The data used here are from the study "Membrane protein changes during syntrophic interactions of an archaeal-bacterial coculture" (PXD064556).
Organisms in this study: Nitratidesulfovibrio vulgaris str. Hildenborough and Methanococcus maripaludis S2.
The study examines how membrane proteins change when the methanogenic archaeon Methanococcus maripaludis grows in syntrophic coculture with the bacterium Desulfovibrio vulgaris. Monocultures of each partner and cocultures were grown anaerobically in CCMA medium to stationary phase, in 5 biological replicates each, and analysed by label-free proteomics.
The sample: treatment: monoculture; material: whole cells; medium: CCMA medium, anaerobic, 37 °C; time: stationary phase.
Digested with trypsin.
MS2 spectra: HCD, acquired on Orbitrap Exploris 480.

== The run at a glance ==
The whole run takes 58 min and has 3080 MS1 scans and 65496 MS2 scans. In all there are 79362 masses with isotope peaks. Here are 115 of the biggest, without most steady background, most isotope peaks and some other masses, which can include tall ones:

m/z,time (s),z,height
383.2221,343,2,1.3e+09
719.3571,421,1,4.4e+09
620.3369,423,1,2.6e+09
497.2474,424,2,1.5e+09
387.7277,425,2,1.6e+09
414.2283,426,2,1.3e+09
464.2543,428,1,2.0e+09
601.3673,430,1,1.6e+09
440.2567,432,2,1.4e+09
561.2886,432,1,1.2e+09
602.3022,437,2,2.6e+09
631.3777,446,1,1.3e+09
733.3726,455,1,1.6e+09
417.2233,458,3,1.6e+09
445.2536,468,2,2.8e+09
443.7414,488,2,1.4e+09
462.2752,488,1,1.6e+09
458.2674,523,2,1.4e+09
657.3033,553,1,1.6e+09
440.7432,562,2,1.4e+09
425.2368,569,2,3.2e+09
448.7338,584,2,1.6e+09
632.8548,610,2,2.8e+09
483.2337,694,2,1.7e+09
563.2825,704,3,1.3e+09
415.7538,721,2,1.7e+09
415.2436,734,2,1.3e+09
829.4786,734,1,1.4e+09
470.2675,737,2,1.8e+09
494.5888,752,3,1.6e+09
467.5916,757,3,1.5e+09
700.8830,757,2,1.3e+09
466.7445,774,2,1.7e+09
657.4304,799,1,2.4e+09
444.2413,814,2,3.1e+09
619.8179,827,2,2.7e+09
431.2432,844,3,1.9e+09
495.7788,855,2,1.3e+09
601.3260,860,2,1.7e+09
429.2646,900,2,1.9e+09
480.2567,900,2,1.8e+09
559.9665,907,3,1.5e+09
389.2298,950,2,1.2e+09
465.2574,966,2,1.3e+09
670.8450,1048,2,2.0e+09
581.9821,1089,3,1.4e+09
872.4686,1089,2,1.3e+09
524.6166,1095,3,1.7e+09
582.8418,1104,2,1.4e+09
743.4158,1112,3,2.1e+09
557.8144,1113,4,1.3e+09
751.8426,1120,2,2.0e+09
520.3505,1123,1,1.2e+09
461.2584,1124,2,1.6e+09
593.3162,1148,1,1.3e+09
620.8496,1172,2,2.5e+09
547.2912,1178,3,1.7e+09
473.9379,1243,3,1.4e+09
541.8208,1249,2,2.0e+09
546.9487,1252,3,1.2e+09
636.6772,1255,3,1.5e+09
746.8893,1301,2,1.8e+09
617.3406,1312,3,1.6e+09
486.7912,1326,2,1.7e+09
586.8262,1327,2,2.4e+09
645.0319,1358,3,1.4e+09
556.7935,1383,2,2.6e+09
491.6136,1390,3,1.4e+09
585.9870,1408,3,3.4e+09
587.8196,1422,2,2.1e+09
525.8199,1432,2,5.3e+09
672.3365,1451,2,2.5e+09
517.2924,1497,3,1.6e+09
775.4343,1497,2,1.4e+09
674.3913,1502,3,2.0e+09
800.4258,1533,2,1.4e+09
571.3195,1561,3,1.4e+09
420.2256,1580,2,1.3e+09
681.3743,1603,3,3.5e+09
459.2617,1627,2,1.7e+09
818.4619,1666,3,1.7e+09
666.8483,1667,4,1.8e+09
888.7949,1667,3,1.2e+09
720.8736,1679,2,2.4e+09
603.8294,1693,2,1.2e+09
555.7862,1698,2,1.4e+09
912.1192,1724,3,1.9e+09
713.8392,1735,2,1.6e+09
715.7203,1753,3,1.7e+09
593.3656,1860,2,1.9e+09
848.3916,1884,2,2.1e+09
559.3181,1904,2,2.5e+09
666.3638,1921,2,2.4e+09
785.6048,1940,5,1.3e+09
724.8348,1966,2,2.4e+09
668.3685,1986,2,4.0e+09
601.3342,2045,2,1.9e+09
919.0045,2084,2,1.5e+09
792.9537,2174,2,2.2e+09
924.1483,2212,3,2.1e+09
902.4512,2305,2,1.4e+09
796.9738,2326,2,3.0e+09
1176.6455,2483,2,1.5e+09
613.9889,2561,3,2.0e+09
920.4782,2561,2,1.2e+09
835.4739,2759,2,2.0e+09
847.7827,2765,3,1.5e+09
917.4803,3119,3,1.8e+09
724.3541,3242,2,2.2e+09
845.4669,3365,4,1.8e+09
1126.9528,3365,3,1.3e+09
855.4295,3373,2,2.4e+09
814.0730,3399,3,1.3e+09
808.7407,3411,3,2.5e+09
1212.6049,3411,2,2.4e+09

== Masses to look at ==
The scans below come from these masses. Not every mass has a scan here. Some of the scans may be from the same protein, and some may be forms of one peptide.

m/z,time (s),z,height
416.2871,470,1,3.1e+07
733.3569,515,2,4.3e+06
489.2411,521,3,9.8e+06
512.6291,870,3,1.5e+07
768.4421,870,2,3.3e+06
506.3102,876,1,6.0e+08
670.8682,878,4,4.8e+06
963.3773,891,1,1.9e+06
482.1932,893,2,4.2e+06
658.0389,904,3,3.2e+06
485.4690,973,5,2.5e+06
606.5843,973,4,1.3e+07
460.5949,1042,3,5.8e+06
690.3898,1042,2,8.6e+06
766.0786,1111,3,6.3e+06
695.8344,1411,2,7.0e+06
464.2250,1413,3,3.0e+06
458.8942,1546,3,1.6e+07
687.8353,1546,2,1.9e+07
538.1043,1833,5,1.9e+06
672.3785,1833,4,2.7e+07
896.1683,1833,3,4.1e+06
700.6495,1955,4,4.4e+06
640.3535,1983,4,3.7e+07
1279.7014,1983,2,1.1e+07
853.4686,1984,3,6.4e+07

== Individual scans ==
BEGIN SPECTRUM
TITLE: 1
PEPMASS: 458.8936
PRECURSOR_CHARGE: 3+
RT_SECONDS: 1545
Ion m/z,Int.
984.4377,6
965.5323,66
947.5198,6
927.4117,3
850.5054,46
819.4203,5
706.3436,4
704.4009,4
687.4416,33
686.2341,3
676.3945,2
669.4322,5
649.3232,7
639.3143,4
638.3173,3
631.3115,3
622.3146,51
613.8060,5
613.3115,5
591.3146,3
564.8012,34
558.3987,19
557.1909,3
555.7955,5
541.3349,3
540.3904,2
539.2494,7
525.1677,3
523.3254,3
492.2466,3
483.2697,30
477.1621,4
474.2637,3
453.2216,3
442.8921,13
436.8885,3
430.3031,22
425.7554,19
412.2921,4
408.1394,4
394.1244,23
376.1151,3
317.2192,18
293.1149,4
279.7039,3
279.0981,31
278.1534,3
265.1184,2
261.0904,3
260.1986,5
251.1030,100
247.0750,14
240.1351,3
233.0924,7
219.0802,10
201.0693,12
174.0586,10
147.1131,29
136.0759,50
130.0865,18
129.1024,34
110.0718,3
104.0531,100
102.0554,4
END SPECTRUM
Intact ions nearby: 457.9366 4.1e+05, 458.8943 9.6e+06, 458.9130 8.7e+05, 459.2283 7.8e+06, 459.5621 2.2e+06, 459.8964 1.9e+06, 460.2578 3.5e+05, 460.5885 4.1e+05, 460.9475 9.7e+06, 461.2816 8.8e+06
Matched peaks: 147.1131 is y1, 260.1986 is y2, 317.2192 is y3, 430.3031 is y4, 558.3987 is y5, 279.7039 is y5 2+, 687.4416 is y6, 850.5054 is y7, 425.7554 is y7 2+, 965.5323 is y8, 483.2697 is y8 2+, 564.8012 is y9 2+, 622.3146 is y10 2+, 247.0750 is b2, 525.1677 is b4, 129.1024 is y1-H2O, 130.0865 is y1-NH3, 412.2921 is y4-H2O, 669.4322 is y6-H2O, 947.5198 is y8-H2O, 474.2637 is y8-H2O 2+, 555.7955 is y9-H2O 2+, 613.3115 is y10-H2O 2+, 613.8060 is y10-NH3 2+, 219.0802 is a2, 453.2216 is precursor-NH3 3+, 251.1030 is int DY-CO, 265.1184 is int YE-CO, 279.0981 is int DY, 293.1149 is int YE, 394.1244 is int DYD, 408.1394 is int DYE, 557.1909 is int DYDY, 102.0554 is immonium E, 104.0531 is immonium M, 136.0759 is immonium Y
Rank 1: MDYDYEKLGLK
ID confidence: 99%

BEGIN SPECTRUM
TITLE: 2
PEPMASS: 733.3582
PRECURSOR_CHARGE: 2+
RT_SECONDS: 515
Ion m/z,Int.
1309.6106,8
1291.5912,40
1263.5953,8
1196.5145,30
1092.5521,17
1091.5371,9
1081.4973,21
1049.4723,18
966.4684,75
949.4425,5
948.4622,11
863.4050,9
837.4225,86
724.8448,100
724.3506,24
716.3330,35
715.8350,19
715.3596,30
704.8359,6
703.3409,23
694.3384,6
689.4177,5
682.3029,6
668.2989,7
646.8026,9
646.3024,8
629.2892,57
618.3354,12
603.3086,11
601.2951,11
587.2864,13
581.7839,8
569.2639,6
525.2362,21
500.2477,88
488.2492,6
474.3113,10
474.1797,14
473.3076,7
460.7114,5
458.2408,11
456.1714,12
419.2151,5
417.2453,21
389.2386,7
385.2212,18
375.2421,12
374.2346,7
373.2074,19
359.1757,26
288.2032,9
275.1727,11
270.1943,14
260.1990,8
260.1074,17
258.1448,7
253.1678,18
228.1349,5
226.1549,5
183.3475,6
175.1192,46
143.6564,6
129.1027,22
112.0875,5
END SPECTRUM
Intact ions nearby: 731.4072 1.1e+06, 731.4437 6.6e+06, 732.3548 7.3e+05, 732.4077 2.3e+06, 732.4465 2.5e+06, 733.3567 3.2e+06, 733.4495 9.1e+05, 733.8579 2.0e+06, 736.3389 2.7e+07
Matched peaks: 175.1192 is y1, 417.2453 is y3, 603.3086 is y5, 837.4225 is y7, 419.2151 is y7 2+, 966.4684 is y8, 1081.4973 is y9, 1196.5145 is y10, 270.1943 is b2, 385.2212 is b3, 500.2477 is b4, 629.2892 is b5, 863.4050 is b7, 460.7114 is b8 2+, 1049.4723 is b9, 525.2362 is b9 2+, 581.7839 is b10 2+, 1291.5912 is b11, 646.3024 is b11 2+, 948.4622 is y8-H2O, 949.4425 is y8-NH3, 668.2989 is y11-NH3 2+, 253.1678 is b2-NH3, 601.2951 is a5, 1263.5953 is a11, 724.3506 is precursor-H2O 2+, 724.8448 is precursor-NH3 2+, 112.0875 is immonium R-NH3, 646.8026 is b11 2+ iso1
Rank 1: IRDDEPHGEIER
ID confidence: 99%

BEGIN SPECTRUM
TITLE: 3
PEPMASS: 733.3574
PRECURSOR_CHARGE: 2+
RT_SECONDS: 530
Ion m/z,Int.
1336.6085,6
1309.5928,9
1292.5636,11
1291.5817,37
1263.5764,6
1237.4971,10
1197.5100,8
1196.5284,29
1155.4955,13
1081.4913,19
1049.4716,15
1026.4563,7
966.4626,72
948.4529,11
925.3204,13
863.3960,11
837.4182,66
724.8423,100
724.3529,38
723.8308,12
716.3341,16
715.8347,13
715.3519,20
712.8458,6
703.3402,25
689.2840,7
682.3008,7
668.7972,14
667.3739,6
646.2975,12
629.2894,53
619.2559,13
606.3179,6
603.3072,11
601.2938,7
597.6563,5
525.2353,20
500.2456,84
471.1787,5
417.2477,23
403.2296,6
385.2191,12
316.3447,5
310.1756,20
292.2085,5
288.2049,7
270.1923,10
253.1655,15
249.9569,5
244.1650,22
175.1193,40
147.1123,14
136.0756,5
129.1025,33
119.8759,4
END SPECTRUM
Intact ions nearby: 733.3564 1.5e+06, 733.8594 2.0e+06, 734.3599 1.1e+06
Same precursor as scan 2 and at about the same time. The peaks in common include that scan's b11 2+, y1, y3, y5, y7, y8, y9 and y10.
Matched peaks: 175.1193 is y1, 417.2477 is y3, 603.3072 is y5, 837.4182 is y7, 966.4626 is y8, 1081.4913 is y9, 1196.5284 is y10, 270.1923 is b2, 385.2191 is b3, 500.2456 is b4, 629.2894 is b5, 863.3960 is b7, 1049.4716 is b9, 525.2353 is b9 2+, 1291.5817 is b11, 646.2975 is b11 2+, 948.4529 is y8-H2O, 253.1655 is b2-NH3, 601.2938 is a5, 724.3529 is precursor-H2O 2+, 724.8423 is precursor-NH3 2+
Rank 1: IRDDEPHGEIER
ID confidence: 99%

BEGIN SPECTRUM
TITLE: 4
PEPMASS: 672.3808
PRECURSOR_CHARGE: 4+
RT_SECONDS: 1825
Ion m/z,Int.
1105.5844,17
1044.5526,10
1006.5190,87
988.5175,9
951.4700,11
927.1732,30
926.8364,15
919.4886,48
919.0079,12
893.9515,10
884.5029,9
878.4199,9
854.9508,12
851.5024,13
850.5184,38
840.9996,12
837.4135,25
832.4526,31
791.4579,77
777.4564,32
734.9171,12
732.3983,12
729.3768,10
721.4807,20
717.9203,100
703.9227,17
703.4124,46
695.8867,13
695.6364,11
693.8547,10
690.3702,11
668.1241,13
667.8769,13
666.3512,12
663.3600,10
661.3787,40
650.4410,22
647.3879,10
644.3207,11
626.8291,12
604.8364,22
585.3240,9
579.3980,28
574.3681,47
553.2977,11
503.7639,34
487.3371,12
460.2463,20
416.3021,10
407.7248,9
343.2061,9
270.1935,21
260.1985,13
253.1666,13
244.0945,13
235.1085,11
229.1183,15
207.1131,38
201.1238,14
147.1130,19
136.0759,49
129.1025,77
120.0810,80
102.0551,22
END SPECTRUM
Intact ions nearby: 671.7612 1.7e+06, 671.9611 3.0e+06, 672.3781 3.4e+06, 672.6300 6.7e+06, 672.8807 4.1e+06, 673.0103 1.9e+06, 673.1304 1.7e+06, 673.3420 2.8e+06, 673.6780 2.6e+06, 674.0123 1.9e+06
Matched peaks: 147.1130 is y1, 416.3021 is y3, 487.3371 is y4, 574.3681 is y5, 703.4124 is y6, 832.4526 is y7, 919.4886 is y8, 460.2463 is y8 2+, 1006.5190 is y9, 503.7639 is y9 2+, 1105.5844 is y10, 553.2977 is y10 2+, 626.8291 is y11 2+, 854.9508 is y15 2+, 270.1935 is b2, 579.3980 is b5, 650.4410 is b6, 721.4807 is b7, 850.5184 is b8, 604.8364 is b11 2+, 661.3787 is b12 2+, 717.9203 is b13 2+, 791.4579 is b14 2+, 840.9996 is b15 2+, 884.5029 is b16 2+, 129.1025 is y1-H2O, 343.2061 is y6-H2O 2+, 407.7248 is y7-H2O 2+, 988.5175 is y9-H2O, 253.1666 is b2-NH3, 919.0079 is b17-H2O 2+, 667.8769 is precursor-H2O 4+, 668.1241 is precursor-NH3 4+, 201.1238 is int DL-CO, 229.1183 is int DL, 102.0551 is immonium E, 120.0810 is immonium F
Rank 1: LRPLVAAEKDDLLFVSSEESAIRK
ID confidence: 99%

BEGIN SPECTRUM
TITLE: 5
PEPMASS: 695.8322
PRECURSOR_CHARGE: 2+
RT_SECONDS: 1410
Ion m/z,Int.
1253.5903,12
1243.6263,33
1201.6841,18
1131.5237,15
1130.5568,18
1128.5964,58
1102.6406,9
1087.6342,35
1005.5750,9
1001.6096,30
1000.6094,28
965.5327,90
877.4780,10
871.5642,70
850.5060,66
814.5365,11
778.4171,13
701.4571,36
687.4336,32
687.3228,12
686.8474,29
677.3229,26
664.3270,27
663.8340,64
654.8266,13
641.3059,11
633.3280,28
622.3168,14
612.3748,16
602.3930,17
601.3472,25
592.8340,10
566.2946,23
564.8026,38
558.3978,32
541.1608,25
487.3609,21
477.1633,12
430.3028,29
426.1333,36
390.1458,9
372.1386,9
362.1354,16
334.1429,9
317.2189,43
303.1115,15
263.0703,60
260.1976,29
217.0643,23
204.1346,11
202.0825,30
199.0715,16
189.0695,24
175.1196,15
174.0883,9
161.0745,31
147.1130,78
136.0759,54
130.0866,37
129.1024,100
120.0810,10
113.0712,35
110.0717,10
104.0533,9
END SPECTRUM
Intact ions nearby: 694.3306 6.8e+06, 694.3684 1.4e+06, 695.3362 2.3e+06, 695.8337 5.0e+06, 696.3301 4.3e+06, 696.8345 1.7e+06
Relative to scan 1, the neutral mass is about 15.99 Da heavier. Recurring here: scan 1's y2, y3, y4, y5, y7, y8, y9 2+ and y10 2+. Shifted by that mass: that scan's b2 to 263.0703, b4 to 541.1608.
Matched peaks: 147.1130 is y1, 260.1976 is y2, 317.2189 is y3, 430.3028 is y4, 558.3978 is y5, 850.5060 is y7, 965.5327 is y8, 1128.5964 is y9, 564.8026 is y9 2+, 1243.6263 is y10, 622.3168 is y10 2+, 263.0703 is b2, 426.1333 is b3, 541.1608 is b4, 129.1024 is y1-H2O, 130.0866 is y1-NH3, 199.0715 is b2-CH4SO, 362.1354 is b3-CH4SO, 477.1633 is b4-CH4SO, 663.8340 is precursor-CH4SO 2+, 687.3228 is precursor-NH3 2+, 104.0533 is immonium M, 136.0759 is immonium Y
Rank 1: M[Oxidation]DYDYEKLGLK
ID confidence: 99%

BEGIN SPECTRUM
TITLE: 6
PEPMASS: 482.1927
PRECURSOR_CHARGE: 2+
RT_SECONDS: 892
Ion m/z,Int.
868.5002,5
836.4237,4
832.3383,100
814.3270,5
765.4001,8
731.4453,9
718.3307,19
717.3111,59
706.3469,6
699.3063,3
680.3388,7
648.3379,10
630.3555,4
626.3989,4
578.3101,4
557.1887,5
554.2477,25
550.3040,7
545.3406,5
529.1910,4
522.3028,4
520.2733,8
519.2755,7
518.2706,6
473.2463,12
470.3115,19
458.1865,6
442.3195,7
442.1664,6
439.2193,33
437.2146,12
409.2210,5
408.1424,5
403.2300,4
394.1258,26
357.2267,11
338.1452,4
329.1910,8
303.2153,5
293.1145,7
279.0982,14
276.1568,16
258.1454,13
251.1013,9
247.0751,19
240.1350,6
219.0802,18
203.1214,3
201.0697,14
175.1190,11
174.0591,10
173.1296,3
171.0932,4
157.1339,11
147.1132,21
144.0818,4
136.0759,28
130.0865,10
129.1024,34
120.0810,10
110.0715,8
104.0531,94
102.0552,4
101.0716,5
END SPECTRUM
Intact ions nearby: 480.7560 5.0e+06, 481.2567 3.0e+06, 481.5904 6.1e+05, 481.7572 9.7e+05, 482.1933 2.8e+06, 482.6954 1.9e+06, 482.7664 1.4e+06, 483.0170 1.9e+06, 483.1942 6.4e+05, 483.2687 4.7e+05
Relative to scan 1, this peptide measures about 411.29 Da lighter. Shared peaks include scan 1's b2 and y1. Shifted by that mass: scan 1's y6 to 276.1568 (y2 here), y7 to 439.2193 (y3 here), y8 to 554.2477 (y4 here).
Matched peaks: 147.1132 is y1, 276.1568 is y2, 439.2193 is y3, 554.2477 is y4, 717.3111 is y5, 832.3383 is y6, 247.0751 is b2, 129.1024 is y1-H2O, 130.0865 is y1-NH3, 258.1454 is y2-H2O, 699.3063 is y5-H2O, 814.3270 is y6-H2O, 219.0802 is a2, 251.1013 is int DY-CO, 279.0982 is int DY, 293.1145 is int YE, 394.1258 is int DYD, 408.1424 is int DYE, 557.1887 is int DYDY, 102.0552 is immonium E, 104.0531 is immonium M, 136.0759 is immonium Y
Rank 1: MDYDYEK
ID confidence: 99%
Probably mixed in: RTVIVGM[Oxidation]DTAHSVLEKR (4+, m/z 482.77): 175.1190 is y1, 303.2153 is y2, 357.2267 is b3, 470.3115 is b4, 545.3406 is y4, 626.3989 is b6, 731.4453 is y6, 868.5002 is y7

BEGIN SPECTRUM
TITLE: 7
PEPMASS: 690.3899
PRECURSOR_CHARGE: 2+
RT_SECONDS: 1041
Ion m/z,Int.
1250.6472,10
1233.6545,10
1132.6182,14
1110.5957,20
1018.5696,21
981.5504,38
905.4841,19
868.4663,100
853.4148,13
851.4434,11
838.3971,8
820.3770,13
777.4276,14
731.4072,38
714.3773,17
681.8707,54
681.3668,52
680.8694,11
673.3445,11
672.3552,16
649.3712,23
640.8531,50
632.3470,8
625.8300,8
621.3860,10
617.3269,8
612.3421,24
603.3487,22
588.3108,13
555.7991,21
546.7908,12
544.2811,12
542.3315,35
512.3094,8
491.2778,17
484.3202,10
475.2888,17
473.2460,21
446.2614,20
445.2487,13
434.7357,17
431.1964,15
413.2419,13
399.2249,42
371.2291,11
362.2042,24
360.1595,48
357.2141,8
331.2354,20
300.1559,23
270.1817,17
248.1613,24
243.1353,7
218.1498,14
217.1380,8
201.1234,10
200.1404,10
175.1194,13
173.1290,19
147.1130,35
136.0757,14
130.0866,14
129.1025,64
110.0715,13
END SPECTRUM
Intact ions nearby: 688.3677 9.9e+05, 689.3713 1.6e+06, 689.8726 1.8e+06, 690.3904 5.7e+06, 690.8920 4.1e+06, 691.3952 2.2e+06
Matched peaks: 147.1130 is y1, 248.1613 is y2, 362.2042 is y3, 475.2888 is y4, 603.3487 is y5, 731.4072 is y6, 868.4663 is y7, 434.7357 is y7 2+, 981.5504 is y8, 491.2778 is y8 2+, 1110.5957 is y9, 555.7991 is y9 2+, 612.3421 is y10 2+, 640.8531 is y11 2+, 270.1817 is b3, 399.2249 is b4, 512.3094 is b5, 649.3712 is b6, 777.4276 is b7, 905.4841 is b8, 1018.5696 is b9, 1132.6182 is b10, 1233.6545 is b11, 130.0866 is y1-NH3, 714.3773 is y6-NH3, 851.4434 is y7-NH3, 546.7908 is y9-H2O 2+, 129.1025 is a2, 371.2291 is a4, 681.8707 is precursor-NH3 2+, 243.1353 is int LE, 300.1559 is int GLE, 413.2419 is int GLEI, 110.0715 is immonium H
Rank 1: VGLEIHQQLNTK
ID confidence: 99%

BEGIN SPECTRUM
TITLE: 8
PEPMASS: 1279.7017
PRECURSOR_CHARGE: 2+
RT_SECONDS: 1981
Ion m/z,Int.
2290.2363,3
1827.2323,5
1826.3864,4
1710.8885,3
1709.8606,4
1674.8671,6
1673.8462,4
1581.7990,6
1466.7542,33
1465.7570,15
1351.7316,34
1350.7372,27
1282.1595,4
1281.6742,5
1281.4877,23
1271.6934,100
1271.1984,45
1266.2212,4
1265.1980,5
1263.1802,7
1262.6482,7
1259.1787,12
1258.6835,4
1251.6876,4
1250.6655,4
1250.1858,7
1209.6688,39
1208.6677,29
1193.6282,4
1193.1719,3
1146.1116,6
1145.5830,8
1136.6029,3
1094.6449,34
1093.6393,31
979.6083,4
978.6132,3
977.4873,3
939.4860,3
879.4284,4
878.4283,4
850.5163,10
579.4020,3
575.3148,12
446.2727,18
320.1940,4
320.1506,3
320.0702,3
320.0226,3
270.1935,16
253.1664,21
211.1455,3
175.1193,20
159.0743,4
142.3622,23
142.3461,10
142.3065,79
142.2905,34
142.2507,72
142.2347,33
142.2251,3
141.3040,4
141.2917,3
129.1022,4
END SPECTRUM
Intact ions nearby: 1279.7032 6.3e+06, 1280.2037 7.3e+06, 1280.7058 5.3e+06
Relative to scan 4, the neutral mass is about 128.11 Da lighter. Recurring here: that scan's b2, b5 and b8. Shifted by that mass: scan 4's y5 to 446.2727 (y4 here), y6 to 575.3148 (y5 here), y9 to 878.4283 (y8 here), y10 to 977.4873 (y9 here).
Matched peaks: 175.1193 is y1, 446.2727 is y4, 575.3148 is y5, 878.4283 is y8, 977.4873 is y9, 1350.7372 is y12, 1465.7570 is y13, 270.1935 is b2, 579.4020 is b5, 850.5163 is b8, 978.6132 is b9, 1093.6393 is b10, 1208.6677 is b11, 1136.6029 is y21-NH3 2+, 253.1664 is b2-NH3, 879.4284 is y8 iso1, 979.6083 is b9 iso1, 1094.6449 is b10 iso1, 1209.6688 is b11 iso1, 1351.7316 is y12 iso1
Rank 1: LRPLVAAEKDDLLFVSSEESAIR
ID confidence: 99%

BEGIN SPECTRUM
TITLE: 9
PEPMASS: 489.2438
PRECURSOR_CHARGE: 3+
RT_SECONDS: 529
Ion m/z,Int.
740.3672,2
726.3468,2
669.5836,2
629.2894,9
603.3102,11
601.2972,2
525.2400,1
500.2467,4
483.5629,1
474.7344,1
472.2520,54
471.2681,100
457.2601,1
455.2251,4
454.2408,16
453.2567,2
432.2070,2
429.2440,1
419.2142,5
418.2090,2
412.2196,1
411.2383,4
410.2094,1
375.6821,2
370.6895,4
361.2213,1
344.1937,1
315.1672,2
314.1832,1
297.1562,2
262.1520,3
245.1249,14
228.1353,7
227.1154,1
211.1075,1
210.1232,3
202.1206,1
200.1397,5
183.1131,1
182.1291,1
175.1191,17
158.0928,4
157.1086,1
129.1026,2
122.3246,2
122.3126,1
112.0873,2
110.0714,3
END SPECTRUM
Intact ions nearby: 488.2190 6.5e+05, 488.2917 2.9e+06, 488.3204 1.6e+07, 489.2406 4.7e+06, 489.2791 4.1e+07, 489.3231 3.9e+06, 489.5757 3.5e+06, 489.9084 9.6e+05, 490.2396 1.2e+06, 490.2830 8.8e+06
The same neutral mass as scan 2, in a different charge state and at about the same time. Shared peaks include scan 2's b4, b5, b9 2+, y1, y5 and y7 2+.
Matched peaks: 175.1191 is y1, 603.3102 is y5, 740.3672 is y6, 370.6895 is y6 2+, 419.2142 is y7 2+, 500.2467 is b4, 629.2894 is b5, 726.3468 is b6, 432.2070 is b7 2+, 525.2400 is b9 2+, 157.1086 is y1-H2O, 158.0928 is y1-NH3, 410.2094 is y7-H2O 2+, 474.7344 is y8-H2O 2+, 472.2520 is a4, 601.2972 is a5, 483.5629 is precursor-NH3 3+, 110.0714 is immonium H, 112.0873 is immonium R-NH3
Rank 1: IRDDEPHGEIER
ID confidence: 99%

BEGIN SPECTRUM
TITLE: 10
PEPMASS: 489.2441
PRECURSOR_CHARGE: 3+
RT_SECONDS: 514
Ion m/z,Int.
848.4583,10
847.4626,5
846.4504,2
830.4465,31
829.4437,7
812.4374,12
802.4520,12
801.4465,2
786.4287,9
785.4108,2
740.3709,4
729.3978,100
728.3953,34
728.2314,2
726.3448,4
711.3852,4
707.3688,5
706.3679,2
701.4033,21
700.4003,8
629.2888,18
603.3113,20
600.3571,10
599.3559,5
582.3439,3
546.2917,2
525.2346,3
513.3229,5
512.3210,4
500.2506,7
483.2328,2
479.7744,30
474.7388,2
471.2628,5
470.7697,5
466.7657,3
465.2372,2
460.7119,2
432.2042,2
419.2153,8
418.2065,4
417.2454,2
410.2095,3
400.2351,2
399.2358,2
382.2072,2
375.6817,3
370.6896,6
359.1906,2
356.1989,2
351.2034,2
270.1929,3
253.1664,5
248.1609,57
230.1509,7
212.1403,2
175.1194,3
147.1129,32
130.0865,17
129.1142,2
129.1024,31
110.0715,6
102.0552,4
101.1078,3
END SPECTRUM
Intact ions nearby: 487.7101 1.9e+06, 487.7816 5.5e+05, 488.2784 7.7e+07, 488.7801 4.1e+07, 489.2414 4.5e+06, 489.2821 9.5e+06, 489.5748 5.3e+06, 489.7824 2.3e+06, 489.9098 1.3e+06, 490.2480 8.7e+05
Same precursor as scan 9 and at about the same time. The peaks in common include that scan's b6, b7 2+, b9 2+, y1, y5, y6, y6 2+ and y7 2+.
Matched peaks: 175.1194 is y1, 417.2454 is y3, 546.2917 is y4, 603.3113 is y5, 740.3709 is y6, 370.6896 is y6 2+, 419.2153 is y7 2+, 270.1929 is b2, 500.2506 is b4, 629.2888 is b5, 726.3448 is b6, 432.2042 is b7 2+, 460.7119 is b8 2+, 525.2346 is b9 2+, 399.2358 is y3-H2O, 410.2095 is y7-H2O 2+, 253.1664 is b2-NH3, 483.2328 is precursor-H2O 3+, 102.0552 is immonium E, 110.0715 is immonium H, 129.1142 is immonium R
Rank 1: IRDDEPHGEIER
ID confidence: 99%
Probably mixed in: LRELSETK (2+, m/z 488.28): 147.1129 is y1, 248.1609 is y2, 512.3210 is b4, 599.3559 is b5, 706.3679 is y6, 728.3953 is b6, 829.4437 is b7

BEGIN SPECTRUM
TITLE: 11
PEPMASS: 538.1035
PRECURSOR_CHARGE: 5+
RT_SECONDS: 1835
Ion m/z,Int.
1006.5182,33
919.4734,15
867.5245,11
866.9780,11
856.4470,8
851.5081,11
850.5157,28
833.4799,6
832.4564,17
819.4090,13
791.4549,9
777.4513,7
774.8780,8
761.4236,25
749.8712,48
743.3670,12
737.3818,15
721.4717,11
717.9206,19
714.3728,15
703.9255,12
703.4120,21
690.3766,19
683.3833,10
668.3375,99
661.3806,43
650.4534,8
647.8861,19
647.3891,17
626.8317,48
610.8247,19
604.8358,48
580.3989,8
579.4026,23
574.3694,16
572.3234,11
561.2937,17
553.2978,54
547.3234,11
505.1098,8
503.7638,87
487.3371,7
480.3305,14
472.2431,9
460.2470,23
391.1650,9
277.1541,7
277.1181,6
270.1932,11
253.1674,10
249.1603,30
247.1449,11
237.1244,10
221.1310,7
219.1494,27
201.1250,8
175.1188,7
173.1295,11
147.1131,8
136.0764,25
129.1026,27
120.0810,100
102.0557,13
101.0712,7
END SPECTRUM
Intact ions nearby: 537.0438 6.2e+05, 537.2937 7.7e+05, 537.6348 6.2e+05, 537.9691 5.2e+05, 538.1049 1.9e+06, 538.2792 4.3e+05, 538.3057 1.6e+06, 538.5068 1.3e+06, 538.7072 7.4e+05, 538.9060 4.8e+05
The same neutral mass as scan 4, at another charge and at about the same time. Recurring here: that scan's y5, y6, y7, y8 2+, y9, y9 2+, y10 2+ and y11 2+.
Matched peaks: 147.1131 is y1, 487.3371 is y4, 574.3694 is y5, 703.4120 is y6, 832.4564 is y7, 460.2470 is y8 2+, 1006.5182 is y9, 503.7638 is y9 2+, 553.2978 is y10 2+, 626.8317 is y11 2+, 270.1932 is b2, 480.3305 is b4, 579.4026 is b5, 721.4717 is b7, 850.5157 is b8, 547.3234 is b10 2+, 604.8358 is b11 2+, 661.3806 is b12 2+, 717.9206 is b13 2+, 791.4549 is b14 2+, 129.1026 is y1-H2O, 253.1674 is b2-NH3, 175.1188 is b3-H2O 2+, 219.1494 is int FV-CO, 247.1449 is int FV, 472.2431 is int KDDL, 102.0557 is immonium E, 120.0810 is immonium F
Rank 1: LRPLVAAEKDDLLFVSSEESAIRK
ID confidence: 99%

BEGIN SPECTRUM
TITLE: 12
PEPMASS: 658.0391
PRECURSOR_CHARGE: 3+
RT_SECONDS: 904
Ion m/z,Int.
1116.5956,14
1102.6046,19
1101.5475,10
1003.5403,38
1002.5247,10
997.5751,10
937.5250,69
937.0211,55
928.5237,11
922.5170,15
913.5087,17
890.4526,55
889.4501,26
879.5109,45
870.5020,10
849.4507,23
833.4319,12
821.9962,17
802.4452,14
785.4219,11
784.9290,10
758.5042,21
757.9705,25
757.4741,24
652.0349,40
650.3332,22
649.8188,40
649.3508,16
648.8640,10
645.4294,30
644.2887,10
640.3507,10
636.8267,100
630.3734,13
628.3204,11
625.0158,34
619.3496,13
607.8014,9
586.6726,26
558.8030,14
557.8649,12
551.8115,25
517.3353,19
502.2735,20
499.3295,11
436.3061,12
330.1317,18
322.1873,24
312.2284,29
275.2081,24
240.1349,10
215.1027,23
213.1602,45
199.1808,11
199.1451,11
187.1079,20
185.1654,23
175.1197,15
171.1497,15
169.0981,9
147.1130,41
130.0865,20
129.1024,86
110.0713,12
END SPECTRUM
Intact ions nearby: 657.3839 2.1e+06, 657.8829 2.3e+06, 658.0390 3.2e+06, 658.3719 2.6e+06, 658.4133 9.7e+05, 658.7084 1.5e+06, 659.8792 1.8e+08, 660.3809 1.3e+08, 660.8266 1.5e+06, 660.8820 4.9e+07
Matched peaks: 147.1130 is y1, 275.2081 is y2, 517.3353 is y4, 645.4294 is y5, 937.0211 is y16 2+, 625.0158 is y16 3+, 784.9290 is b14 2+, 849.4507 is b15 2+, 129.1024 is y1-H2O, 130.0865 is y1-NH3, 499.3295 is y4-H2O, 652.0349 is precursor-H2O 3+, 937.5250 is y16 2+ iso1
Rank 1: VWMPDAGRMVIAKLEKK
ID confidence: 75%

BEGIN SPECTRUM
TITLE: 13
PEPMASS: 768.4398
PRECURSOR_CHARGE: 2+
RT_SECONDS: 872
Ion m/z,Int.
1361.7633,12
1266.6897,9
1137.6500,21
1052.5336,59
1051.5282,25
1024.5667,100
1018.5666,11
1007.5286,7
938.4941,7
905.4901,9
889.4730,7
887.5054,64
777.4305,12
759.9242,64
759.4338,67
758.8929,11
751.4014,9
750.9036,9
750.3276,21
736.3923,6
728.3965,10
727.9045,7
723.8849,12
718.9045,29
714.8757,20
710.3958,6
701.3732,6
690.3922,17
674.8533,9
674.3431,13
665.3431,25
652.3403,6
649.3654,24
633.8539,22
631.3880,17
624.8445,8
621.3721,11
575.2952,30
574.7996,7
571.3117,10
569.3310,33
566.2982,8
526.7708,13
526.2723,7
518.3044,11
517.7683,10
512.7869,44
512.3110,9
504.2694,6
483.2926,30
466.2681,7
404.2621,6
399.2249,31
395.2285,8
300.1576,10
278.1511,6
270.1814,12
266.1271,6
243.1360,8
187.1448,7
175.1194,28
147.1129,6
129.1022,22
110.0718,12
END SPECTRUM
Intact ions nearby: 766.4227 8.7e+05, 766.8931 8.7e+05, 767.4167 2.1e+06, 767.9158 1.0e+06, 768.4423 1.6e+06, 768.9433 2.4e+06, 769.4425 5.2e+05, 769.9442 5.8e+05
Relative to scan 7, the neutral mass is about 156.10 Da heavier. The peaks in common include that scan's b3, b4, b5, b6, b7, b8 and b9. Moved by the same mass: scan 7's y2 to 404.2621 (y3 here), y3 to 518.3044 (y4 here), y4 to 631.3880 (y5 here), y6 to 887.5054 (y7 here), y7 to 1024.5667 (y8 here).
Matched peaks: 175.1194 is y1, 404.2621 is y3, 518.3044 is y4, 631.3880 is y5, 887.5054 is y7, 1024.5667 is y8, 512.7869 is y8 2+, 1137.6500 is y9, 569.3310 is y9 2+, 1266.6897 is y10, 633.8539 is y10 2+, 690.3922 is y11 2+, 718.9045 is y12 2+, 270.1814 is b3, 399.2249 is b4, 512.3110 is b5, 649.3654 is b6, 777.4305 is b7, 905.4901 is b8, 1018.5666 is b9, 1361.7633 is b12, 1007.5286 is y8-NH3, 504.2694 is y8-NH3 2+, 624.8445 is y10-H2O 2+, 710.3958 is y12-NH3 2+, 129.1022 is a2, 621.3721 is a6, 759.9242 is precursor-NH3 2+, 243.1360 is int LE, 266.1271 is int HQ, 300.1576 is int GLE, 110.0718 is immonium H
Rank 1: VGLEIHQQLNTKR
ID confidence: 99%

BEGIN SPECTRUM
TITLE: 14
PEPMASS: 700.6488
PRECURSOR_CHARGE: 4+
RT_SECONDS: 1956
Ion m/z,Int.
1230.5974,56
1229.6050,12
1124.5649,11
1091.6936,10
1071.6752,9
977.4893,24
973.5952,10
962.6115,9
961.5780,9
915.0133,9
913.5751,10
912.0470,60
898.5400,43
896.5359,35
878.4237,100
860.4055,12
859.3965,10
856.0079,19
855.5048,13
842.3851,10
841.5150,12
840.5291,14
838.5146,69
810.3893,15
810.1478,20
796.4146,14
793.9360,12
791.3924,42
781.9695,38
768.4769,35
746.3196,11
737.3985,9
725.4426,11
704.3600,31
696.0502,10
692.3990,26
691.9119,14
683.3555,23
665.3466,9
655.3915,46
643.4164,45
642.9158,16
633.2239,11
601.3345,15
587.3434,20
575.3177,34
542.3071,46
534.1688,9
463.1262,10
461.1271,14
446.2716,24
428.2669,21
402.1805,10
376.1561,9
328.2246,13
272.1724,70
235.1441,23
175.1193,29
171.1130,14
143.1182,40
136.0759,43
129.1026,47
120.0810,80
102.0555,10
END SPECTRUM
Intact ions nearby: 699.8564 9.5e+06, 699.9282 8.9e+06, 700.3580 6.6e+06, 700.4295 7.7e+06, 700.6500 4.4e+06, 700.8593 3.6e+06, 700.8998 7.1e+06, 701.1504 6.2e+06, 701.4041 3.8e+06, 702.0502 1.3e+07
Compared with scan 8, this peptide measures about 241.18 Da heavier. Recurring here: scan 8's y1, y4, y5, y8 and y9. Moved by the same mass: scan 8's b8 to 1091.6936 (b10 here).
Matched peaks: 175.1193 is y1, 446.2716 is y4, 575.3177 is y5, 704.3600 is y6, 791.3924 is y7, 878.4237 is y8, 977.4893 is y9, 1124.5649 is y10, 1091.6936 is b10, 781.9695 is b14 2+, 838.5146 is b15 2+, 912.0470 is b16 2+, 961.5780 is b17 2+, 428.2669 is y4-H2O, 860.4055 is y8-H2O, 102.0555 is immonium E, 120.0810 is immonium F
Rank 1: IKLRPLVAAEKDDLLFVSSEESAIR
ID confidence: 90%

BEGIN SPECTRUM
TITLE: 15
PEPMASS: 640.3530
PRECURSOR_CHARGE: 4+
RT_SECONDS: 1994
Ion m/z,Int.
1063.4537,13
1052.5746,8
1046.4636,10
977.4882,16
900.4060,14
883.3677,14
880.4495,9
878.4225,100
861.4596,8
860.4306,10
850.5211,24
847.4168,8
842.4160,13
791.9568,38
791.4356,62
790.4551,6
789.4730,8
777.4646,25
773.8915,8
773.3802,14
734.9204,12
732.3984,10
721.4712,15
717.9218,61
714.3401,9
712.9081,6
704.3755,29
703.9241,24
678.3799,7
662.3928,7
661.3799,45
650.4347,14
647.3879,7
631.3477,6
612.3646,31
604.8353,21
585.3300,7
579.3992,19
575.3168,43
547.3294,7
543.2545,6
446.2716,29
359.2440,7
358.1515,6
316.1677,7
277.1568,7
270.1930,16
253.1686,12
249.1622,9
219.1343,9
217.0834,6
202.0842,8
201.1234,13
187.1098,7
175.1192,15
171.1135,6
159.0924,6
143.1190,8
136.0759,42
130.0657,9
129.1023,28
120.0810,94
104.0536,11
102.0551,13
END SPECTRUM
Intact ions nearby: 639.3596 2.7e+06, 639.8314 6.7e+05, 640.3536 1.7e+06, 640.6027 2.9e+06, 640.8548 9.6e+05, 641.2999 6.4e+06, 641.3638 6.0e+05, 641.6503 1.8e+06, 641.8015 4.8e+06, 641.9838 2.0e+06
Same neutral mass as scan 8, at another charge and at about the same time. Shared peaks include scan 8's b2, b5, b8, y1, y4, y5, y8 and y9.
Matched peaks: 175.1192 is y1, 359.2440 is y3, 446.2716 is y4, 575.3168 is y5, 878.4225 is y8, 977.4882 is y9, 270.1930 is b2, 579.3992 is b5, 650.4347 is b6, 721.4712 is b7, 850.5211 is b8, 547.3294 is b10 2+, 604.8353 is b11 2+, 661.3799 is b12 2+, 717.9218 is b13 2+, 773.3802 is y7-H2O, 253.1686 is b2-NH3, 143.1190 is int VA-CO, 171.1135 is int VA, 187.1098 is int VS, 217.0834 is int SE, 102.0551 is immonium E, 120.0810 is immonium F
Rank 1: LRPLVAAEKDDLLFVSSEESAIR
ID confidence: 99%

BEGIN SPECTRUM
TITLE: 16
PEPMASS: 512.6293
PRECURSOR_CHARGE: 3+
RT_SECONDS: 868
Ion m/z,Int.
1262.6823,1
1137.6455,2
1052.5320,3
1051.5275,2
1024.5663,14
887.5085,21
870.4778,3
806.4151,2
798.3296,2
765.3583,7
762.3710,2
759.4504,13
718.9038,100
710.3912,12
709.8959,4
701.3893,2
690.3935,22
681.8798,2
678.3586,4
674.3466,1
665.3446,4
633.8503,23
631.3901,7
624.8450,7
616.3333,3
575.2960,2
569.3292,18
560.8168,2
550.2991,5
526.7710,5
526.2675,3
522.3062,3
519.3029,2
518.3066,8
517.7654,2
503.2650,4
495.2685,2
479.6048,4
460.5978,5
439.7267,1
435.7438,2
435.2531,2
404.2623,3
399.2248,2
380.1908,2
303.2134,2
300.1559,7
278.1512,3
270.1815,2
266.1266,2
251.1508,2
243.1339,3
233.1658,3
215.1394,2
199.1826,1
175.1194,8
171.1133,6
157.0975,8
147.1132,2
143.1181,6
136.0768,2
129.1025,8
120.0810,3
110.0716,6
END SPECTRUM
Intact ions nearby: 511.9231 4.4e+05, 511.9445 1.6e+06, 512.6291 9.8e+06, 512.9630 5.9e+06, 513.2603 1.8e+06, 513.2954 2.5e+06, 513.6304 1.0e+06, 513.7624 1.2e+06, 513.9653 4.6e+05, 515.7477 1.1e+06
The same neutral mass as scan 13, at another charge and at about the same time. Recurring here: that scan's y5, y7, y8, y9, y9 2+, y10 2+, y11 2+ and y12 2+.
Matched peaks: 175.1194 is y1, 303.2134 is y2, 404.2623 is y3, 518.3066 is y4, 631.3901 is y5, 759.4504 is y6, 887.5085 is y7, 1024.5663 is y8, 1137.6455 is y9, 569.3292 is y9 2+, 633.8503 is y10 2+, 690.3935 is y11 2+, 460.5978 is y11 3+, 718.9038 is y12 2+, 479.6048 is y12 3+, 157.0975 is b2, 270.1815 is b3, 399.2248 is b4, 870.4778 is y7-NH3, 435.2531 is y7-H2O 2+, 435.7438 is y7-NH3 2+, 560.8168 is y9-NH3 2+, 624.8450 is y10-H2O 2+, 681.8798 is y11-NH3 2+, 709.8959 is y12-H2O 2+, 710.3912 is y12-NH3 2+, 129.1025 is a2, 143.1181 is int GL-CO, 171.1133 is int GL, 215.1394 is int LE-CO, 243.1339 is int LE, 251.1508 is int IH, 266.1266 is int HQ, 300.1559 is int GLE, 380.1908 is int EIH, 110.0716 is immonium H
Rank 1: VGLEIHQQLNTKR
ID confidence: 99%

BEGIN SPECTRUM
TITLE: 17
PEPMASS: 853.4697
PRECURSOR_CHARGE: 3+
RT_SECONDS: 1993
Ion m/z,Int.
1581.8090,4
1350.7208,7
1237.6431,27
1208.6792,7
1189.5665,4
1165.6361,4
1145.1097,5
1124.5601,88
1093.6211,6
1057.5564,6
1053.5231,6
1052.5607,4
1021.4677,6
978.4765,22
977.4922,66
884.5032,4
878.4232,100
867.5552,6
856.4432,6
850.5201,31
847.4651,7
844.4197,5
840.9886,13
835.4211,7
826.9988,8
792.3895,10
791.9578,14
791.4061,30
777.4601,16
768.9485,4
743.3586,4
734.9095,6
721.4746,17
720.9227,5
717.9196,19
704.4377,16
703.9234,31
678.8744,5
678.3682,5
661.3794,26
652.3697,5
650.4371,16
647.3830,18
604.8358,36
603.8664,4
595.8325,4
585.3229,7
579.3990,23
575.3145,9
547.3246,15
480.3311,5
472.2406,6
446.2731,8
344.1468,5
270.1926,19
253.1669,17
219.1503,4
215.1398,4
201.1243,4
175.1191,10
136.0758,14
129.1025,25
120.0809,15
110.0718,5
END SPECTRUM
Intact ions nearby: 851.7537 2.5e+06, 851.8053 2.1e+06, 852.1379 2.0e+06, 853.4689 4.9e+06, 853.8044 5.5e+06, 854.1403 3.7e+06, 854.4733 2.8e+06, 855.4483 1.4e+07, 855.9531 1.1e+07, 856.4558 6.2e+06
The same neutral mass as scan 8, in a different charge state and at about the same time. Recurring here: scan 8's b5, b8, y1, y4, y5, y8, y9 and y12.
Matched peaks: 175.1191 is y1, 446.2731 is y4, 575.3145 is y5, 878.4232 is y8, 977.4922 is y9, 1124.5601 is y10, 1237.6431 is y11, 1350.7208 is y12, 1145.1097 is y21 2+, 270.1926 is b2, 480.3311 is b4, 579.3990 is b5, 650.4371 is b6, 721.4746 is b7, 850.5201 is b8, 547.3246 is b10 2+, 604.8358 is b11 2+, 661.3794 is b12 2+, 717.9196 is b13 2+, 840.9886 is b15 2+, 884.5032 is b16 2+, 253.1669 is b2-NH3, 595.8325 is b11-H2O 2+, 652.3697 is b12-H2O 2+, 847.4651 is precursor-H2O 3+, 344.1468 is int DDL, 472.2406 is int KDDL, 120.0809 is immonium F
Rank 1: LRPLVAAEKDDLLFVSSEESAIR
ID confidence: 99%

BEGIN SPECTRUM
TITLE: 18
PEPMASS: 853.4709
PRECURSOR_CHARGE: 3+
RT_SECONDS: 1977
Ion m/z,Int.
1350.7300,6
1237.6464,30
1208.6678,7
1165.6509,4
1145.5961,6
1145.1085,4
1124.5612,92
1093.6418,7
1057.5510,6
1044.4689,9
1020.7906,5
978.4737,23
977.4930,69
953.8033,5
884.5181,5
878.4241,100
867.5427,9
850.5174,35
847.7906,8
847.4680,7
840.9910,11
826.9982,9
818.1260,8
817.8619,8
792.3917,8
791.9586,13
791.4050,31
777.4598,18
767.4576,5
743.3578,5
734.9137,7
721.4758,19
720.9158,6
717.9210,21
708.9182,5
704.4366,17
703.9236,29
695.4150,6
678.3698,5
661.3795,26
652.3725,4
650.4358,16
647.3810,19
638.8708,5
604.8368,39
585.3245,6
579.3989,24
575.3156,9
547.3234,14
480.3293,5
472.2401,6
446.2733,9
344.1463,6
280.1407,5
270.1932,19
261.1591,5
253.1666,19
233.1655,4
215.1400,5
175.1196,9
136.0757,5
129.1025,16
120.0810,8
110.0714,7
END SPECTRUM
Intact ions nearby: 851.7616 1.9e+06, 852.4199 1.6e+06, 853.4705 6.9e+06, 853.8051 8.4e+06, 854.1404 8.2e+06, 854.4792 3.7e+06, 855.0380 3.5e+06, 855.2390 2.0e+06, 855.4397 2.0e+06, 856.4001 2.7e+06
The same neutral mass as scan 8, in a different charge state and at about the same time. Recurring here: that scan's b10, b11, y1, y4, y5, y8, y9 and y12.
Matched peaks: 175.1196 is y1, 446.2733 is y4, 575.3156 is y5, 878.4241 is y8, 977.4930 is y9, 1124.5612 is y10, 1237.6464 is y11, 1350.7300 is y12, 1145.1085 is y21 2+, 270.1932 is b2, 480.3293 is b4, 579.3989 is b5, 650.4358 is b6, 721.4758 is b7, 850.5174 is b8, 1093.6418 is b10, 547.3234 is b10 2+, 1208.6678 is b11, 604.8368 is b11 2+, 661.3795 is b12 2+, 717.9210 is b13 2+, 840.9910 is b15 2+, 253.1666 is b2-NH3, 652.3725 is b12-H2O 2+, 708.9182 is b13-H2O 2+, 847.4680 is precursor-H2O 3+, 847.7906 is precursor-NH3 3+, 233.1655 is int LF-CO, 261.1591 is int LF, 344.1463 is int DDL, 472.2401 is int KDDL, 120.0810 is immonium F
Rank 1: LRPLVAAEKDDLLFVSSEESAIR
ID confidence: 99%

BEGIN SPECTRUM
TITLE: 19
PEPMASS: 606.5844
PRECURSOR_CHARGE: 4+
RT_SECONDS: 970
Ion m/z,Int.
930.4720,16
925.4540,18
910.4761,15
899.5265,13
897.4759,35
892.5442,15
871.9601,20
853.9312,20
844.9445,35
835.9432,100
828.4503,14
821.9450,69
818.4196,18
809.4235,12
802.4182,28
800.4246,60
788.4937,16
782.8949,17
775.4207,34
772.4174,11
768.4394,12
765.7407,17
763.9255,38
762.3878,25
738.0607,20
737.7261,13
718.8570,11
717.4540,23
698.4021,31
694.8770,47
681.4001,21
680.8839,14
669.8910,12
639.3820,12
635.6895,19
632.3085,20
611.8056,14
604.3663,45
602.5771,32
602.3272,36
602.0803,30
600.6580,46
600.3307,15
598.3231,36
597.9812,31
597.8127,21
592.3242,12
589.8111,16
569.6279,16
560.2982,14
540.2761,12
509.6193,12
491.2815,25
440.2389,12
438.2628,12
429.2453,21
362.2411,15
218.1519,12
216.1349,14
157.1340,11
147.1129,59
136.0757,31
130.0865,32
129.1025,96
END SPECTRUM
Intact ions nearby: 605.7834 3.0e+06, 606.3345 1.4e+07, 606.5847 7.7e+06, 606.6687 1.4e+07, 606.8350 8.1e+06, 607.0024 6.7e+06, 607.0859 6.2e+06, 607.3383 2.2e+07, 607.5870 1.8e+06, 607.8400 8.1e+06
Matched peaks: 147.1129 is y1, 362.2411 is y3, 491.2815 is y4, 604.3663 is y5, 717.4540 is y6, 788.4937 is y7, 669.8910 is y12 2+, 698.4021 is y13 2+, 763.9255 is y14 2+, 509.6193 is y14 3+, 828.4503 is y15 2+, 871.9601 is y16 2+, 737.7261 is y20 3+, 775.4207 is y21 3+, 681.4001 is b6, 768.4394 is b7, 897.4759 is b8, 611.8056 is b11 2+, 718.8570 is b13 2+, 782.8949 is b14 2+, 818.4196 is b15 2+, 853.9312 is b16 2+, 569.6279 is b16 3+, 910.4761 is b17 2+, 129.1025 is y1-H2O, 130.0865 is y1-NH3, 440.2389 is b8-H2O 2+, 809.4235 is b15-H2O 2+, 844.9445 is b16-H2O 2+, 602.0803 is precursor-H2O 4+, 602.3272 is precursor-NH3 4+, 216.1349 is int SK, 602.5771 is precursor-NH3 4+ iso1, 738.0607 is y20 3+ iso1
Rank 1: VLRPSQSEMGHVDKAALLESKK
ID confidence: 99%

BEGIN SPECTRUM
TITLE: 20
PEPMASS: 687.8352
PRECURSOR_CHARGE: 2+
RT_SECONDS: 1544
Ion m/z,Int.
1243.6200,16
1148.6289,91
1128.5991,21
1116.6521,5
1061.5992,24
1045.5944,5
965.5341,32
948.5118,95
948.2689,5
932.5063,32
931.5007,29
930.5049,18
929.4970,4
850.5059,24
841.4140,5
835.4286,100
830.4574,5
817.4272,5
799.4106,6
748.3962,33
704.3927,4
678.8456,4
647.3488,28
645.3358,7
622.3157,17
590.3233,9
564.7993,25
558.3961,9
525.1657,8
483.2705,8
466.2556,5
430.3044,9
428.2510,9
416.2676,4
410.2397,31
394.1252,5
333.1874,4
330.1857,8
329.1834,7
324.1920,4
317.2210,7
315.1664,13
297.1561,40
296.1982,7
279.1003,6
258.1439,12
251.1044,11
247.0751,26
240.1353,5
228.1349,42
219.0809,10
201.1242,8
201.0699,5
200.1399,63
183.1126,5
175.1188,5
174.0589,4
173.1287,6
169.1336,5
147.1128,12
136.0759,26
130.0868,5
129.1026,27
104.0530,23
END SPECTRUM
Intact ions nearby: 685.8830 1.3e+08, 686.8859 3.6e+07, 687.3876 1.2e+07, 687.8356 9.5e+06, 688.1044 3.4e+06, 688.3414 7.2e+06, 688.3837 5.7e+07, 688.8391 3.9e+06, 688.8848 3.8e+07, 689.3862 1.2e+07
Same neutral mass as scan 1, at another charge and at about the same time. Recurring here: scan 1's y3, y4, y5, y7, y8, y8 2+, y9 2+ and y10 2+.
Matched peaks: 147.1128 is y1, 317.2210 is y3, 430.3044 is y4, 558.3961 is y5, 850.5059 is y7, 965.5341 is y8, 483.2705 is y8 2+, 1128.5991 is y9, 564.7993 is y9 2+, 1243.6200 is y10, 622.3157 is y10 2+, 247.0751 is b2, 525.1657 is b4, 129.1026 is y1-H2O, 130.0868 is y1-NH3, 948.5118 is y8-NH3, 219.0809 is a2, 394.1252 is int DYD, 104.0530 is immonium M, 136.0759 is immonium Y
Rank 1: MDYDYEKLGLK
ID confidence: 99%
Probably mixed in: NISILSTGGTVASR (2+, m/z 688.38): 175.1188 is y1, 228.1349 is b2, 315.1664 is b3, 333.1874 is y3, 428.2510 is b4, 590.3233 is y6, 647.3488 is y7, 748.3962 is y8, 835.4286 is y9, 1061.5992 is y11, 1148.6289 is y12

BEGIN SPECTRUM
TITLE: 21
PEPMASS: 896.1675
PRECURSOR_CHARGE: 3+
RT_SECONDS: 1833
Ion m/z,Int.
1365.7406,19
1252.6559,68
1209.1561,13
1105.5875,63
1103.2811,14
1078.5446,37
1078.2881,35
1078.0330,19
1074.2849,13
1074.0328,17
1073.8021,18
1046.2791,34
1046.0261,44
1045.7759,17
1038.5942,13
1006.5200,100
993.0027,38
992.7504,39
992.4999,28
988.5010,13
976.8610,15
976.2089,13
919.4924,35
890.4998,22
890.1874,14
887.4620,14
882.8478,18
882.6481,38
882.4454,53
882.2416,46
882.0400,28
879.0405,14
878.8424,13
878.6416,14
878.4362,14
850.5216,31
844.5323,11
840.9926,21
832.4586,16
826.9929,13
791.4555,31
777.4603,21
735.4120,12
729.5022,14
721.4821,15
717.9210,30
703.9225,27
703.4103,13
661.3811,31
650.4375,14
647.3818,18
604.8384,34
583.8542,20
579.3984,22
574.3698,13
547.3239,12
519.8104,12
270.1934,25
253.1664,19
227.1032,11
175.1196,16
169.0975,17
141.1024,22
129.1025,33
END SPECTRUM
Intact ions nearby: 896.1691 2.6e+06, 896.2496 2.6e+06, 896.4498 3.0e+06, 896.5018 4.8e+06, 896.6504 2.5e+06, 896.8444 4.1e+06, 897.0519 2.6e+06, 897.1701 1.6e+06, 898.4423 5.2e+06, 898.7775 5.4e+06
Same neutral mass as scan 11, at another charge and at about the same time. Recurring here: scan 11's b11 2+, b12 2+, b13 2+, b14 2+, y5, y6, y7 and y9.
Matched peaks: 574.3698 is y5, 703.4103 is y6, 832.4586 is y7, 919.4924 is y8, 1006.5200 is y9, 1105.5875 is y10, 1252.6559 is y11, 1365.7406 is y12, 1209.1561 is y22 2+, 270.1934 is b2, 579.3984 is b5, 650.4375 is b6, 721.4821 is b7, 850.5216 is b8, 547.3239 is b10 2+, 604.8384 is b11 2+, 661.3811 is b12 2+, 717.9210 is b13 2+, 791.4555 is b14 2+, 840.9926 is b15 2+, 129.1025 is y1-H2O, 988.5010 is y9-H2O, 253.1664 is b2-NH3, 175.1196 is b3-H2O 2+, 890.4998 is precursor-NH3 3+
Rank 1: LRPLVAAEKDDLLFVSSEESAIRK
ID confidence: 99%

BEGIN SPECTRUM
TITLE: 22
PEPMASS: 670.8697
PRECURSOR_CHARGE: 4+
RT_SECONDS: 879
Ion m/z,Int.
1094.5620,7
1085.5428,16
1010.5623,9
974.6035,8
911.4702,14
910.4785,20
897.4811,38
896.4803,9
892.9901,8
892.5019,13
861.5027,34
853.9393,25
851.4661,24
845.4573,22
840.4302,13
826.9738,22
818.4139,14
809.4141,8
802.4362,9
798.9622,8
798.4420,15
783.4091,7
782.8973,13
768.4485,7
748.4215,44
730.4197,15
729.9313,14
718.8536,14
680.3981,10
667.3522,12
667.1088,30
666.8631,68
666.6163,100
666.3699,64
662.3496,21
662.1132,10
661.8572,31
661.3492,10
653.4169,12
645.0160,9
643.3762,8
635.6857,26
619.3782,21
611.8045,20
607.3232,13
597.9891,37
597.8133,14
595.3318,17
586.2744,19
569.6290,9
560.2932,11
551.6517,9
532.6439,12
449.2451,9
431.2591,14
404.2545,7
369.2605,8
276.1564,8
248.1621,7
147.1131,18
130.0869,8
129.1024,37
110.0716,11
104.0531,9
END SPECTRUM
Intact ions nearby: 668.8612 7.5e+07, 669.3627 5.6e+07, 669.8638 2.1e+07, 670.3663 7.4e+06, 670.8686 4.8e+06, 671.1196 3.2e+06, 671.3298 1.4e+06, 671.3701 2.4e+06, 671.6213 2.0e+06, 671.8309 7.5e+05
Relative to scan 19, this peptide measures about 257.14 Da heavier. The peaks in common include scan 19's b11 2+, b13 2+, b14 2+, b15 2+, b16 2+, b16 3+, b17 2+ and y1. Shifted by that mass, divided by the ion's charge: scan 19's y3 to 619.3782 (y5 here), y4 to 748.4215 (y6 here), y5 to 861.5027 (y7 here), y6 to 974.6035 (y8 here), y13 2+ to 826.9738 (y15 2+ here).
Matched peaks: 147.1131 is y1, 276.1564 is y2, 404.2545 is y3, 619.3782 is y5, 748.4215 is y6, 861.5027 is y7, 431.2591 is y7 2+, 974.6035 is y8, 680.3981 is y12 2+, 729.9313 is y13 2+, 532.6439 is y14 3+, 826.9738 is y15 2+, 551.6517 is y15 3+, 892.5019 is y16 2+, 595.3318 is y16 3+, 667.3522 is y18 3+, 369.2605 is b3, 768.4485 is b7, 897.4811 is b8, 449.2451 is b8 2+, 1085.5428 is b10, 611.8045 is b11 2+, 718.8536 is b13 2+, 782.8973 is b14 2+, 818.4139 is b15 2+, 853.9393 is b16 2+, 569.6290 is b16 3+, 910.4785 is b17 2+, 607.3232 is b17 3+, 645.0160 is b18 3+, 802.4362 is b22 3+, 845.4573 is b23 3+, 129.1024 is y1-H2O, 130.0869 is y1-NH3, 730.4197 is y6-H2O, 809.4141 is b15-H2O 2+, 666.3699 is precursor-H2O 4+, 666.6163 is precursor-NH3 4+, 104.0531 is immonium M, 110.0716 is immonium H, 666.8631 is precursor-NH3 4+ iso1, 667.1088 is precursor-NH3 4+ iso2
Rank 1: VLRPSQSEMGHVDKAALLESKKEK
ID confidence: 99%

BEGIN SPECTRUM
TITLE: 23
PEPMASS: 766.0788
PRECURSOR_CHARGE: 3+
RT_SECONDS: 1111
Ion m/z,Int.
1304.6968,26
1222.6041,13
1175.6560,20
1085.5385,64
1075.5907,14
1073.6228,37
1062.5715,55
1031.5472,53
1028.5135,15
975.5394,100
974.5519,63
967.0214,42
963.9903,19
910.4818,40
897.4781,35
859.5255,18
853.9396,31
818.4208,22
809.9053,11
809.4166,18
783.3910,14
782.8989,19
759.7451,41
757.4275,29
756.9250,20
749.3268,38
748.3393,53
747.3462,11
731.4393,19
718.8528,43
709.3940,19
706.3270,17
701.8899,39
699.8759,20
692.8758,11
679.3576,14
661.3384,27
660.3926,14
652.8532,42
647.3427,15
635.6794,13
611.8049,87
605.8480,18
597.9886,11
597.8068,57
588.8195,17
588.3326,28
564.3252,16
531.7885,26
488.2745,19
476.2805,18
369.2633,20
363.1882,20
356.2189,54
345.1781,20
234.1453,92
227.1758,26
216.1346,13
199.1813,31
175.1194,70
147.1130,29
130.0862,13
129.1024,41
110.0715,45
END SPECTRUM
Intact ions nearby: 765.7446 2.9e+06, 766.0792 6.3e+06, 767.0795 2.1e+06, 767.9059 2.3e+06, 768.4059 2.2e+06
Matched peaks: 147.1130 is y1, 234.1453 is y2, 363.1882 is y3, 660.3926 is y6, 731.4393 is y7, 859.5255 is y8, 974.5519 is y9, 1073.6228 is y10, 605.8480 is y11 2+, 699.8759 is y13 2+, 963.9903 is y18 2+, 369.2633 is b3, 897.4781 is b8, 1028.5135 is b9, 1085.5385 is b10, 1222.6041 is b11, 611.8049 is b11 2+, 661.3384 is b12 2+, 718.8528 is b13 2+, 782.8989 is b14 2+, 818.4208 is b15 2+, 853.9396 is b16 2+, 910.4818 is b17 2+, 967.0214 is b18 2+, 1031.5472 is b19 2+, 129.1024 is y1-H2O, 130.0862 is y1-NH3, 216.1346 is y2-H2O, 345.1781 is y3-H2O, 809.4166 is b15-H2O 2+, 809.9053 is b15-NH3 2+, 759.7451 is precursor-H2O 3+, 199.1813 is int LL-CO, 227.1758 is int LL, 356.2189 is int LLE, 110.0715 is immonium H
Rank 1: VLRPSQSEMGHVDKAALLESK with an M+1 precursor
ID confidence: 99%

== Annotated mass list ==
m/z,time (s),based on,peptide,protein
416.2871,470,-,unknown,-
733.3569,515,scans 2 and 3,IRDDEPHGEIER,gatE
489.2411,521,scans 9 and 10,IRDDEPHGEIER,gatE
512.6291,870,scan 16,VGLEIHQQLNTKR,gatE
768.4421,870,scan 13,VGLEIHQQLNTKR,gatE
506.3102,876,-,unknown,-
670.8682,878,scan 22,VLRPSQSEMGHVDKAALLESKKEK,gatE
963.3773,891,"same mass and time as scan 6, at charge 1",MDYDYEK,gatE
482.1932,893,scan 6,MDYDYEK,gatE
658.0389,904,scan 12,VWMPDAGRMVIAKLEKK (uncertain),"Glutamate synthase large subunit archaeal subunit 1 (Q6M138), if the peptide is right"
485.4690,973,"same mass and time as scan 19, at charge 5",VLRPSQSEMGHVDKAALLESKK,gatE
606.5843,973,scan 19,VLRPSQSEMGHVDKAALLESKK,gatE
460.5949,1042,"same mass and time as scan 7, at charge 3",VGLEIHQQLNTK,gatE
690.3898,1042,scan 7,VGLEIHQQLNTK,gatE
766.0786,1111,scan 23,VLRPSQSEMGHVDKAALLESK with an M+1 precursor,gatE
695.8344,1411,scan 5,M[Oxidation]DYDYEKLGLK,gatE
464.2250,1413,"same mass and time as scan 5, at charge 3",M[Oxidation]DYDYEKLGLK,gatE
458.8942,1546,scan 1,MDYDYEKLGLK,gatE
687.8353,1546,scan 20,MDYDYEKLGLK,gatE
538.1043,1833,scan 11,LRPLVAAEKDDLLFVSSEESAIRK,Glutamate synthase large subunit archaeal subunit 1 (Q6M138)
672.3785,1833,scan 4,LRPLVAAEKDDLLFVSSEESAIRK,Glutamate synthase large subunit archaeal subunit 1 (Q6M138)
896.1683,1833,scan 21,LRPLVAAEKDDLLFVSSEESAIRK,Glutamate synthase large subunit archaeal subunit 1 (Q6M138)
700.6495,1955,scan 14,IKLRPLVAAEKDDLLFVSSEESAIR,Glutamate synthase large subunit archaeal subunit 1 (Q6M138)
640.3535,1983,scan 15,LRPLVAAEKDDLLFVSSEESAIR,Glutamate synthase large subunit archaeal subunit 1 (Q6M138)
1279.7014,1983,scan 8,LRPLVAAEKDDLLFVSSEESAIR,Glutamate synthase large subunit archaeal subunit 1 (Q6M138)
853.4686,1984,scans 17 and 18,LRPLVAAEKDDLLFVSSEESAIR,Glutamate synthase large subunit archaeal subunit 1 (Q6M138)

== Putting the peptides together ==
- Scans 1, 2, 3, 5, 6, 7, 9, 10, 13, 16, 19, 20, 22 and 23: 8 peptides of Glutamyl-tRNA(Gln) amidotransferase subunit E (gatE, Q6LXT2). These scans cover residues 1-24 and 34-69 of its 631 residues.
- Scans 4, 8, 11, 14, 15, 17, 18 and 21: 3 peptides of Glutamate synthase large subunit archaeal subunit 1 (MMP0080, Q6M138). These scans cover residues 313-338 of its 363 residues. Scan 12 may belong here too.